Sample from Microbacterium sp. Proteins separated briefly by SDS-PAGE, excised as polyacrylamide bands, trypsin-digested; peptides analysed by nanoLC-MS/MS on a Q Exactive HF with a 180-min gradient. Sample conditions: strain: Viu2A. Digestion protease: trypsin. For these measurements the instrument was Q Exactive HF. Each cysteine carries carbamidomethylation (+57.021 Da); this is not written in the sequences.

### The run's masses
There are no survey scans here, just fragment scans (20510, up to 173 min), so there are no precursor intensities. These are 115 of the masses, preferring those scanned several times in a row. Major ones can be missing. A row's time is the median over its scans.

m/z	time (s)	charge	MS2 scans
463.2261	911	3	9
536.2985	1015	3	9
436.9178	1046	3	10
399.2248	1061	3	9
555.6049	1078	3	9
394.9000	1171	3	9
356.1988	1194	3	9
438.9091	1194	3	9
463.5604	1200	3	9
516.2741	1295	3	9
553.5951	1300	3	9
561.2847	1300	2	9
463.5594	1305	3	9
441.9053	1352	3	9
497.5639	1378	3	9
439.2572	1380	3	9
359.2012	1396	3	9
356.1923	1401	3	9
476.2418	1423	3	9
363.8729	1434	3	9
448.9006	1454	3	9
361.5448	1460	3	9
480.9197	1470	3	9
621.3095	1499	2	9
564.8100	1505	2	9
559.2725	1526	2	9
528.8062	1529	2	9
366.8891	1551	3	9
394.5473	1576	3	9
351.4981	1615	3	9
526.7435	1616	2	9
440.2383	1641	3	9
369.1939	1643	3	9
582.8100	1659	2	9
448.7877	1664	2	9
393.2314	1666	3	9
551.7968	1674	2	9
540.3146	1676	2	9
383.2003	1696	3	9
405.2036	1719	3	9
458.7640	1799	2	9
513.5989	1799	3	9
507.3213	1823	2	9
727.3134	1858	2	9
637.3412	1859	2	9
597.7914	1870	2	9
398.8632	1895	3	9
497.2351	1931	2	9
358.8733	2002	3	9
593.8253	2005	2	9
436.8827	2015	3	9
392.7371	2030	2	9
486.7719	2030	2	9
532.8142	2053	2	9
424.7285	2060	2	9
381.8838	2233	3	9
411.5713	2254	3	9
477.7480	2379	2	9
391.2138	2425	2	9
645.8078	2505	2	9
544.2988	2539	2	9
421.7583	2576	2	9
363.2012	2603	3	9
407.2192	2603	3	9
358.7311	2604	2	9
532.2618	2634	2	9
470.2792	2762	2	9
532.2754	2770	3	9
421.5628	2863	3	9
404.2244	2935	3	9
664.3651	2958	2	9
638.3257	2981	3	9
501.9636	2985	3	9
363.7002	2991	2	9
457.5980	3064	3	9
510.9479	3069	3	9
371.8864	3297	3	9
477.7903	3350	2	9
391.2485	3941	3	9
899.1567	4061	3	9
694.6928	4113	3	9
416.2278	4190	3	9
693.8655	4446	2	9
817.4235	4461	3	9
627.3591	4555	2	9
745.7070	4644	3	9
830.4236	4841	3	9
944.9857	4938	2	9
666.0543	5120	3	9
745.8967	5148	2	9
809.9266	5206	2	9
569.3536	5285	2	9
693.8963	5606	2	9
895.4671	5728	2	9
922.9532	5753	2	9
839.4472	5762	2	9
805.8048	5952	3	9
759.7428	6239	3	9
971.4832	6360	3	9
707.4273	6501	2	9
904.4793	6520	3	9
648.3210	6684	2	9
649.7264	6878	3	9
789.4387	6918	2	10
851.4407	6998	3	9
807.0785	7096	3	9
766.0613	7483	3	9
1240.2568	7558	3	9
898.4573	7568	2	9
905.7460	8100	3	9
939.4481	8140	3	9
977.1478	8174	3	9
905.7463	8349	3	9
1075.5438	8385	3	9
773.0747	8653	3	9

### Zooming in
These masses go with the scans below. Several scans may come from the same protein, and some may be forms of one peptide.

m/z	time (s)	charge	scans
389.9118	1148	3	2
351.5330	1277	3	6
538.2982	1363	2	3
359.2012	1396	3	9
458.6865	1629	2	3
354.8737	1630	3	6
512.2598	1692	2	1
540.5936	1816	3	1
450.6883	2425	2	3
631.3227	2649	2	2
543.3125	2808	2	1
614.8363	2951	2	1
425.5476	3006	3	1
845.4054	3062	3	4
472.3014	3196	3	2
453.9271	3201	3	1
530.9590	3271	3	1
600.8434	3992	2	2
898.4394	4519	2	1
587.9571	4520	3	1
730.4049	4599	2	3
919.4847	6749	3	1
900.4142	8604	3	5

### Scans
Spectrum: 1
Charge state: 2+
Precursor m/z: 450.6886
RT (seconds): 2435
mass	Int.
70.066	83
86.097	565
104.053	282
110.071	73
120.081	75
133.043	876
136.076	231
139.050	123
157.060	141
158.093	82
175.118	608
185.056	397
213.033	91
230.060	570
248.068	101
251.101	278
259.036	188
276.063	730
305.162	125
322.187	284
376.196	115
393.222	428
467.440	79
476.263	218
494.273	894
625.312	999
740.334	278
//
Marked peaks: 175.118 = y1 +R | 322.187 = y2 +F | 393.222 = y3 +A | 494.273 = y4 +T | 625.312 = y5 +M | 740.334 = y6 +D | 276.063 = b2 +CD | 158.093 = y1-NH3 | 305.162 = y2-NH3 | 376.196 = y3-NH3 | 476.263 = y4-H2O | 133.043 = a1 | 248.068 = a2 | 104.053 = immonium M | 120.081 = immonium F
Peptide call: CDMTAFR
Estimated confidence: 0.99
From: Uncharacterized protein (F6W70_02645, A0AAD3X4K1, Microbacterium maritypicum)

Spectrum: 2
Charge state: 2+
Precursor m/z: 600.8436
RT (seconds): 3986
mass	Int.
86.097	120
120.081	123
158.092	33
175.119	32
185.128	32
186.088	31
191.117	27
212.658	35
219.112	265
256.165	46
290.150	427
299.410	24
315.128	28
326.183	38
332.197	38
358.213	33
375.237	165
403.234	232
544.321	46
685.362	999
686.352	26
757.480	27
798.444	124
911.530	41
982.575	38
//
Marked peaks: 175.119 = y1 +R | 685.362 = y7 | 798.444 = y8 +I | 911.530 = y9 +L | 982.575 = y10 +A | 219.112 = b2 +FA | 290.150 = b3 +A | 403.234 = b4 +L | 158.092 = y1-NH3 | 326.183 = y3-NH3 | 191.117 = a2 | 375.237 = a4 | 185.128 = internal AL | 256.165 = internal AAL | 86.097 = immonium L/I | 120.081 = immonium F
Peptide call: FAALIPSGTPAR
Estimated confidence: 0.90
From: Siderophore-interacting protein (F6W70_13105, A0AAD3X1A4, Microbacterium maritypicum)

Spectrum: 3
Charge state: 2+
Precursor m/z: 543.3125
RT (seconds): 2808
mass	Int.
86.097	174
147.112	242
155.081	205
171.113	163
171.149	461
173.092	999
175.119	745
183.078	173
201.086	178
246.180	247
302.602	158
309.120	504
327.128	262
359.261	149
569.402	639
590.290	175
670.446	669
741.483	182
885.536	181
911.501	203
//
Marked peaks: 147.112 = y1 +K | 246.180 = y2 +V | 359.261 = y3 +L | 569.402 = y5 +PL | 670.446 = y6 +T | 741.483 = y7 +A | 885.536 = y9 +SG | 201.086 = b2 +EA | 183.078 = b2-H2O | 327.128 = b4-H2O | 173.092 = a2 | 86.097 = immonium L/I
Peptide call: EASGATPLLVK
Estimated confidence: 0.99
From: Dihydroorotate dehydrogenase (quinone) (pyrD, A0AAD3X5C2, Microbacterium maritypicum)

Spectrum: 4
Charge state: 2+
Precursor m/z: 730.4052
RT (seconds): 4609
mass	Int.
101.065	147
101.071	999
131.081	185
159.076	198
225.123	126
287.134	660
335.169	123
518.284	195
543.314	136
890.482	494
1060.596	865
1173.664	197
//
Marked peaks: 518.284 = y4 | 890.482 = y8 | 1060.596 = y10 +GL | 1173.664 = y11 +L | 159.076 = b2 +SA | 287.134 = b3 +Q | 131.081 = a2 | 101.071 = immonium Q
Peptide call: SAQLGLSTAIIEEK
Estimated confidence: 0.90
From: Dihydrolipoyl dehydrogenase (lpdA, A0ACD4B9U1, Microbacterium maritypicum)

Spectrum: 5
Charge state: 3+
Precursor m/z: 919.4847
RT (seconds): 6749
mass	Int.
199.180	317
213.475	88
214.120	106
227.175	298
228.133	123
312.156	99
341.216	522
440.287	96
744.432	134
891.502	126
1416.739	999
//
Marked peaks: 744.432 = y7 | 891.502 = y8 +F | 1416.739 = y13 | 227.175 = b2 +IL | 341.216 = b3 +N | 440.287 = b4 +V | 199.180 = a2 | 214.120 = internal NV | 228.133 = internal LN | 312.156 = internal VPD
Peptide call: ILNVADVSGDLGSVPDVDVFGPVKTDK
Estimated confidence: 0.60
From: Uncharacterized protein (NMQ05_09175, A0ACD4BBW7, Microbacterium maritypicum), if the peptide is right

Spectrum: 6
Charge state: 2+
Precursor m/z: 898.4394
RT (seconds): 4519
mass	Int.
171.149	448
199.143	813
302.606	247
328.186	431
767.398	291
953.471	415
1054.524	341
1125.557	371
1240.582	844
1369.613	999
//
Marked peaks: 767.398 = y7 | 953.471 = y9 +AD | 1054.524 = y10 +T | 1125.557 = y11 +A | 1240.582 = y12 +D | 1369.613 = y13 +E | 199.143 = b2 +VV | 328.186 = b3 +E | 171.149 = a2
Peptide call: VVEVEDATADYVASATR
Estimated confidence: 0.99
From: Dihydroorotate dehydrogenase (quinone) (pyrD, A0AAD3X5C2, Microbacterium maritypicum)

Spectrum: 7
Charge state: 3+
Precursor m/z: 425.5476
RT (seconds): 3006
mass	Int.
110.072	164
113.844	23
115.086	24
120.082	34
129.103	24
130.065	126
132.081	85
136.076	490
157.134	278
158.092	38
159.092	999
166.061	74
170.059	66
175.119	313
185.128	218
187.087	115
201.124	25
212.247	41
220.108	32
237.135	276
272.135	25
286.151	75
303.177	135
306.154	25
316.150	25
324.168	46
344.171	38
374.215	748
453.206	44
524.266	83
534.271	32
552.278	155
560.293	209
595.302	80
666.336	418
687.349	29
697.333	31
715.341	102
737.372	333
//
Marked peaks: 175.119 = y1 +R | 303.177 = y2 +Q | 374.215 = y3 +A | 560.293 = y4 +W | 237.135 = b2 +VH | 324.168 = b3 +S | 552.278 = b5 +ID | 715.341 = b6 +Y | 158.092 = y1-NH3 | 286.151 = y2-NH3 | 272.135 = y4-NH3++ | 306.154 = b3-H2O | 534.271 = b5-H2O | 697.333 = b6-H2O | 687.349 = a6 | 201.124 = internal SI | 316.150 = internal SID | 453.206 = internal HSID | 110.072 = immonium H | 136.076 = immonium Y | 159.092 = immonium W
Peptide call: VHSIDYWAQR
Estimated confidence: 0.99
From: Uncharacterized protein (NMQ05_09175, A0ACD4BBW7, Microbacterium maritypicum)

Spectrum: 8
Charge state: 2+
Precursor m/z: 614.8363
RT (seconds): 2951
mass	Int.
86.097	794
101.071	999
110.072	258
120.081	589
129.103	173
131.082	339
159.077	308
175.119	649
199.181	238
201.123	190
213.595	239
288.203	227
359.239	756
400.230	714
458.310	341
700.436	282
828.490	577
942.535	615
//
Marked peaks: 175.119 = y1 +R | 288.203 = y2 +L | 359.239 = y3 +A | 458.310 = y4 +V | 700.436 = y6 +EL | 828.490 = y7 +Q | 942.535 = y8 +N | 159.077 = b2 +SA | 131.082 = a2 | 86.097 = immonium L/I | 101.071 = immonium Q
Peptide call: SAQNQELVALR
Estimated confidence: 0.99
From: Chromosome segregation protein SMC (smc, A0ACD4B1L5, Microbacterium maritypicum)

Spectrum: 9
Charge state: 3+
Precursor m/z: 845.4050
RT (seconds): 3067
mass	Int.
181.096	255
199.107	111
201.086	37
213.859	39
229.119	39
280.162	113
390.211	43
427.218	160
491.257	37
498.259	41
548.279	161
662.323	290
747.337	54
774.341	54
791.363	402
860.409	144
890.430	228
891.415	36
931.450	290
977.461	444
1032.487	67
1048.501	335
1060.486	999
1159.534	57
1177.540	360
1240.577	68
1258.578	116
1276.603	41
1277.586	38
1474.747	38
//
Marked peaks: 390.211 = y3 +TNR | 491.257 = y4 +T | 548.279 = y5 +G | 662.323 = y6 +N | 791.363 = y7 +E | 890.430 = y8 +V | 977.461 = y9 +S | 1048.501 = y10 +A | 1177.540 = y11 +E | 1276.603 = y12 +V | 747.337 = b7 | 860.409 = b8 +I | 931.450 = b9 +A | 1060.486 = b10 +E | 1258.578 = b12 +PT | 774.341 = y7-NH3 | 1159.534 = y11-H2O | 1240.577 = b12-H2O | 181.096 = internal PT-H2O | 199.107 = internal PT | 201.086 = internal AE | 229.119 = internal VE | 427.218 = internal EPTV | 498.259 = internal PTVEA
Peptide call: STGERDTIAEPTVEASVENGTTNR
Estimated confidence: 0.99
From: Xaa-Pro aminopeptidase (F6W70_05575, A0AAD3ZZT5, Microbacterium maritypicum)

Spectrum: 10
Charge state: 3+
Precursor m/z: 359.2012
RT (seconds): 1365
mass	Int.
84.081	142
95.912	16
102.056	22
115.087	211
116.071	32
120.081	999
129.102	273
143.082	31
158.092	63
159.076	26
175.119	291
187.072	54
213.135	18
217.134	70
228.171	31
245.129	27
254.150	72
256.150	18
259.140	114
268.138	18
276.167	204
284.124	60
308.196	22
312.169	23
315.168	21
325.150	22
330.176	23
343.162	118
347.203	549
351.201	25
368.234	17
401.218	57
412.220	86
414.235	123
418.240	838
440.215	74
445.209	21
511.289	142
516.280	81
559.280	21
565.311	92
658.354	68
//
Marked peaks: 175.119 = y1 +R | 276.167 = y2 +T | 347.203 = y3 +A | 418.240 = y4 +A | 565.311 = y5 +F | 228.171 = b2 +VK | 414.235 = b4 +GE | 511.289 = b5 +P | 256.150 = b5++ | 658.354 = b6 +F | 158.092 = y1-NH3 | 259.140 = y2-NH3 | 330.176 = y3-NH3 | 401.218 = y4-NH3 | 115.087 = internal AA-CO | 143.082 = internal AA | 159.076 = internal GE-CO | 187.072 = internal GE | 217.134 = internal PF-CO | 245.129 = internal PF | 284.124 = internal GEP | 315.168 = internal KGE | 412.220 = internal KGEP | 445.209 = internal EPFA | 84.081 = immonium K-NH3 | 102.056 = immonium E | 120.081 = immonium F
Peptide call: VKGEPFAATR
Estimated confidence: 0.95
From: Probable malate:quinone oxidoreductase (mqo, A0A4Y4B1B1, Microbacterium maritypicum)

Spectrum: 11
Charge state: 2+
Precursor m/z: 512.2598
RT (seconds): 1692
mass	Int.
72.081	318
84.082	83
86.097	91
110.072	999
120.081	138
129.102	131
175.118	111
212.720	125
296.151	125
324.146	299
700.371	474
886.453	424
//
Marked peaks: 175.118 = y1 +R | 700.371 = y7 | 886.453 = y8 +W | 324.146 = b2 +HW | 296.151 = a2 | 72.081 = immonium V | 110.072 = immonium H
Peptide call: HWNVGPGTR
Estimated confidence: 0.90
From: NAD(P)-dependent alcohol dehydrogenase (NMQ05_02430, A0ACD4B7N1, Microbacterium maritypicum)

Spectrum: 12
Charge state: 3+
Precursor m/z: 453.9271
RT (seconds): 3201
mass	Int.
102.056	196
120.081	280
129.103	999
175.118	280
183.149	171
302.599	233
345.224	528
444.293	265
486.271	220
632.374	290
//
Marked peaks: 175.118 = y1 +R | 345.224 = y3 +GI | 444.293 = y4 +V | 632.374 = y6 +ST | 486.271 = b4 | 102.056 = immonium E
Peptide call: M[Oxidation]KPIIESTVGIR
Estimated confidence: 0.90
From: Uncharacterized protein (F6W70_02645, A0AAD3X4K1, Microbacterium maritypicum)

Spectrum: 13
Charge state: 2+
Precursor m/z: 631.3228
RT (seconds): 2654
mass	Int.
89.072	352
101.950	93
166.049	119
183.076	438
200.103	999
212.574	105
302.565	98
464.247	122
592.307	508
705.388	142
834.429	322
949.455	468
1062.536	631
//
Marked peaks: 464.247 = y4 | 592.307 = y6 +GA | 705.388 = y7 +L | 834.429 = y8 +E | 949.455 = y9 +D | 1062.536 = y10 +L | 200.103 = b2 +AQ | 183.076 = b2-NH3
Peptide call: AQLDELGATSTR
Estimated confidence: 0.99
From: Nicotinate phosphoribosyltransferase (MLI01_11820, A0A4Y4B7V3, Microbacterium maritypicum)

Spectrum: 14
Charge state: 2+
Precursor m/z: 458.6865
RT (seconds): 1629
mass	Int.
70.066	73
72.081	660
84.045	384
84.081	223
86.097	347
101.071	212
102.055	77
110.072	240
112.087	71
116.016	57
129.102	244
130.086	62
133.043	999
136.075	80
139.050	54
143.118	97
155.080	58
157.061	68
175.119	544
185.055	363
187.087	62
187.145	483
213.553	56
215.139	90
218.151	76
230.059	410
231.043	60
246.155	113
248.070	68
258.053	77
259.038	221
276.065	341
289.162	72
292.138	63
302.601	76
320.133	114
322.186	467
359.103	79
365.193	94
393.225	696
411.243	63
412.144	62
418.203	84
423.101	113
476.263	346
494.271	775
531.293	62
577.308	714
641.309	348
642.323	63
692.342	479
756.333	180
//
Compared with scan 1, this peptide measures about 16.00 Da heavier. Recurring here: scan 1's b2, y1, y2, y3 and y4. Moved by the same mass: that scan's y5 to 641.309, y6 to 756.333.
Marked peaks: 175.119 = y1 +R | 322.186 = y2 +F | 393.225 = y3 +A | 494.271 = y4 +T | 641.309 = y5 +M[Oxidation] | 756.333 = y6 +D | 276.065 = b2 +CD | 423.101 = b3 +M[Oxidation] | 476.263 = y4-H2O | 577.308 = y5-CH4SO | 258.053 = b2-H2O | 359.103 = b3-CH4SO | 133.043 = a1 | 248.070 = a2 | 112.087 = immonium R-NH3
Peptide call: CDM[Oxidation]TAFR
Estimated confidence: 0.99
From: Uncharacterized protein (F6W70_02645, A0AAD3X4K1, Microbacterium maritypicum)

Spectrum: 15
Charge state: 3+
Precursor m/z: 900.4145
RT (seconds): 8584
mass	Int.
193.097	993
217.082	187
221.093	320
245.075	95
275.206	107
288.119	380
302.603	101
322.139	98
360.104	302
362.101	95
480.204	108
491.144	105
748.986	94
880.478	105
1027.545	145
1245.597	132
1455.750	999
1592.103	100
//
Marked peaks: 275.206 = y2 +KK | 880.478 = y7 | 1027.545 = y8 +F | 1245.597 = y10 +SM | 1455.750 = y12 +PL | 221.093 = b2 +GY | 322.139 = b3 +T | 193.097 = a2 | 217.082 = internal TD | 245.075 = internal DE | 288.119 = internal TDA | 360.104 = internal DDE | 362.101 = internal MDD | 491.144 = internal MDDE
Peptide call: GYTDAVMDDEFPLSMFFETLDKK
Estimated confidence: 0.90
From: Uncharacterized protein (F6W70_02645, A0AAD3X4K1, Microbacterium maritypicum)

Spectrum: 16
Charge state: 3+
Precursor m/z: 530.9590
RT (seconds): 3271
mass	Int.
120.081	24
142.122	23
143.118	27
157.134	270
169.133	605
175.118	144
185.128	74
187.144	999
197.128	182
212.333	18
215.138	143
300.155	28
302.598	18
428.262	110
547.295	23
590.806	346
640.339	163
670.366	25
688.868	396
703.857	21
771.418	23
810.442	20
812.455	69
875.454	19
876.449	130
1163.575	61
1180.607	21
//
Marked peaks: 175.118 = y1 +R | 547.295 = y9++ | 1180.607 = y10 +S | 590.806 = y10++ | 640.339 = y11++ +V | 688.868 = y12++ +P | 215.138 = b2 +TL | 670.366 = y5-NH3 | 1163.575 = y10-NH3 | 197.128 = b2-H2O | 187.144 = a2 | 120.081 = immonium F
Peptide call: TLPVSGTFTEVQRR
Estimated confidence: 0.90
From: Xaa-Pro aminopeptidase (F6W70_05575, A0AAD3ZZT5, Microbacterium maritypicum)

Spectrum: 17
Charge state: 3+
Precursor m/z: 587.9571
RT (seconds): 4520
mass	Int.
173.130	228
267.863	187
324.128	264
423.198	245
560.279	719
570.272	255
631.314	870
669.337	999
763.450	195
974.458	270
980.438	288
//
Marked peaks: 560.279 = y5 | 631.314 = y6 +A | 980.438 = y9 +DSF | 324.128 = b3 +GHE | 423.198 = b4 +V | 570.272 = b5 +F | 669.337 = b6 +V
Peptide call: GHEVFVIDSFANSSPR
Estimated confidence: 0.90
From: UDP-glucose 4-epimerase (galE, A0AAJ5SHB1, Microbacterium maritypicum)

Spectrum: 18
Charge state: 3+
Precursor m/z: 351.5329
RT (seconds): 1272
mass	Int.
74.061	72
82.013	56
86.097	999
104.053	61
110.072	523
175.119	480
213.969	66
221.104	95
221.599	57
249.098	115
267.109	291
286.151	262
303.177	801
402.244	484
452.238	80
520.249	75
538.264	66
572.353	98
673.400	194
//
Marked peaks: 175.119 = y1 +R | 303.177 = y2 +Q | 402.244 = y3 +V | 572.353 = y5 +GL | 673.400 = y6 +T | 538.264 = b5 | 286.151 = y2-NH3 | 520.249 = b5-H2O | 249.098 = internal EH-H2O | 267.109 = internal EH | 74.061 = immonium T | 86.097 = immonium L/I | 110.072 = immonium H
Peptide call: LEHTGLVQR
Estimated confidence: 0.99
From: GntR family transcriptional regulator (PWF71_02420, A0AAJ6AP43, Microbacterium maritypicum)

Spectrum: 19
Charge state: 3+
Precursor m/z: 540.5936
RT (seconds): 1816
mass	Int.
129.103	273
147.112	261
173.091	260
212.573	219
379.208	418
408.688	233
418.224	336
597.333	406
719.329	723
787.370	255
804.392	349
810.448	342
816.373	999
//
Marked peaks: 147.112 = y1 +K | 418.224 = y4 +AAE | 719.329 = y7 +GED | 816.373 = y8 +P | 408.688 = y8++ | 379.208 = b3 +QLH | 804.392 = b7 | 129.103 = y1-H2O | 787.370 = b7-NH3
Peptide call: QLHPDVNPGEDAAEK
Estimated confidence: 0.90
From: Molecular chaperone DnaJ (dnaJ, A0ACD4BAN5, Microbacterium maritypicum)

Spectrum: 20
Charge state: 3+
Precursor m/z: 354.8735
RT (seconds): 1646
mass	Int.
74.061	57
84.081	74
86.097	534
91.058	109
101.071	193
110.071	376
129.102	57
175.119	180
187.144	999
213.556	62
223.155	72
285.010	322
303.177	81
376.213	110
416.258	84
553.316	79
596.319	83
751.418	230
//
Marked peaks: 175.119 = y1 +R | 303.177 = y3 +AG | 416.258 = y4 +I | 553.316 = y5 +H | 751.418 = y7 +PT | 376.213 = y7++ | 74.061 = a1 | 187.144 = a2 | 86.097 = immonium L/I | 110.071 = immonium H
Peptide call: TLPPTHIAGR
Estimated confidence: 0.99
From: Phospho-sugar mutase (NMQ05_06335, A0ACD4B9X1, Microbacterium maritypicum)

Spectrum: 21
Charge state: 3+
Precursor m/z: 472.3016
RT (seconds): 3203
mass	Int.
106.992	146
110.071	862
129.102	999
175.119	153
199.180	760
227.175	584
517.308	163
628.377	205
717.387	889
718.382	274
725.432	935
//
Marked peaks: 175.119 = y1 +R | 628.377 = y6 | 725.432 = y7 +P | 110.071 = immonium H
Peptide call: KILVVHPPTLAAR
Estimated confidence: 0.90
From: 3-dehydroquinate synthase (aroB, A0AAD3ZZV6, Microbacterium maritypicum)

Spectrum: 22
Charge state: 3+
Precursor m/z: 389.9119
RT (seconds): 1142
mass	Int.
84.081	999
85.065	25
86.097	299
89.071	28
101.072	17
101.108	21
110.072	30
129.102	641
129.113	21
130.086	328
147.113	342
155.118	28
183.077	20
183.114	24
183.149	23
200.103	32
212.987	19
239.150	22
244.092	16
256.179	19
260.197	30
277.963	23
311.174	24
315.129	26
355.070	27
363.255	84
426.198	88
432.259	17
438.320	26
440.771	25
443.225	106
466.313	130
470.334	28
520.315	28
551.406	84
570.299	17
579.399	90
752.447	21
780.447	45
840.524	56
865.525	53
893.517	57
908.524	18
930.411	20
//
Marked peaks: 147.113 = y1 +K | 260.197 = y2 +I | 470.334 = y4 +PI | 363.255 = y6++ +VR | 840.524 = y7 +D | 520.315 = y9++ +AQ | 443.225 = b4 | 908.524 = b8 | 129.102 = y1-H2O | 130.086 = y1-NH3 | 183.114 = b2-NH3 | 311.174 = b3-NH3 | 426.198 = b4-NH3 | 101.108 = a1 | 315.129 = internal AQD | 466.313 = internal VRPI | 84.081 = immonium K-NH3 | 86.097 = immonium L/I | 101.072 = immonium Q | 129.113 = immonium R
Peptide call: KAQDVRPIIK
Estimated confidence: 0.99
From: 50S ribosomal protein L33 (rpmG, A0ACD4B5S9, Microbacterium maritypicum)

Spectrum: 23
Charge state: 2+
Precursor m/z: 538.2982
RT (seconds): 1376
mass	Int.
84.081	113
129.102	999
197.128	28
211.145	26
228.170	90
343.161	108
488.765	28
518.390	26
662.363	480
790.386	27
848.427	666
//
Marked peaks: 662.363 = y6 | 848.427 = y8 +GE | 488.765 = y9++ +K | 228.170 = b2 +VK | 211.145 = b2-NH3 | 84.081 = immonium K-NH3
Peptide call: VKGEPFAATR
Estimated confidence: 0.90
From: Probable malate:quinone oxidoreductase (mqo, A0A4Y4B1B1, Microbacterium maritypicum)

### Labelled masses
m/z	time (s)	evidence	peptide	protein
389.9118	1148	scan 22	KAQDVRPIIK	rpmG
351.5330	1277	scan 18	LEHTGLVQR	GntR family transcriptional regulator (A0AAJ6AP43)
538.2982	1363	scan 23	VKGEPFAATR	mqo
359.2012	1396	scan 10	VKGEPFAATR	mqo
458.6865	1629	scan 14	CDM[Oxidation]TAFR	Uncharacterized protein (A0AAD3X4K1)
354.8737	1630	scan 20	TLPPTHIAGR	Phospho-sugar mutase (A0ACD4B9X1)
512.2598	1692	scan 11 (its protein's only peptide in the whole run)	HWNVGPGTR	NAD(P)-dependent alcohol dehydrogenase (A0ACD4B7N1) (rests on one peptide)
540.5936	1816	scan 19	QLHPDVNPGEDAAEK	dnaJ
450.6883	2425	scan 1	CDMTAFR	Uncharacterized protein (A0AAD3X4K1)
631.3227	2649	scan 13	AQLDELGATSTR	Nicotinate phosphoribosyltransferase (A0A4Y4B7V3)
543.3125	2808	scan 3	EASGATPLLVK	pyrD
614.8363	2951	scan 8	SAQNQELVALR	smc
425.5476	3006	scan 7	VHSIDYWAQR	Uncharacterized protein (A0ACD4BBW7)
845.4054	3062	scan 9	STGERDTIAEPTVEASVENGTTNR	Xaa-Pro aminopeptidase (A0AAD3ZZT5)
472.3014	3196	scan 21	KILVVHPPTLAAR	aroB
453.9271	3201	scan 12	M[Oxidation]KPIIESTVGIR	Uncharacterized protein (A0AAD3X4K1)
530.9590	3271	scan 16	TLPVSGTFTEVQRR	Xaa-Pro aminopeptidase (A0AAD3ZZT5)
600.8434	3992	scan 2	FAALIPSGTPAR	Siderophore-interacting protein (A0AAD3X1A4)
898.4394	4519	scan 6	VVEVEDATADYVASATR	pyrD
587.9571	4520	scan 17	GHEVFVIDSFANSSPR	galE
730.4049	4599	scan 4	SAQLGLSTAIIEEK	lpdA
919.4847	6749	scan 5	ILNVADVSGDLGSVPDVDVFGPVKTDK (uncertain)	Uncharacterized protein (A0ACD4BBW7), if the peptide is right
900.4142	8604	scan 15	GYTDAVMDDEFPLSMFFETLDKK	Uncharacterized protein (A0AAD3X4K1)

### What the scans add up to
- Scans 1, 12, 14 and 15: 3 peptides of Uncharacterized protein (F6W70_02645, A0AAD3X4K1, Microbacterium maritypicum). These scans cover residues 287-293 and 441-475 of its 479 residues.
- Scans 3 and 6: 2 peptides of Dihydroorotate dehydrogenase (quinone) (pyrD, A0AAD3X5C2, Microbacterium maritypicum). These scans cover residues 151-167 and 205-215 of its 345 residues.
- Scans 9 and 16: 2 peptides of Xaa-Pro aminopeptidase (F6W70_05575, A0AAD3ZZT5, Microbacterium maritypicum). These scans cover residues 2-25 and 303-316 of its 473 residues.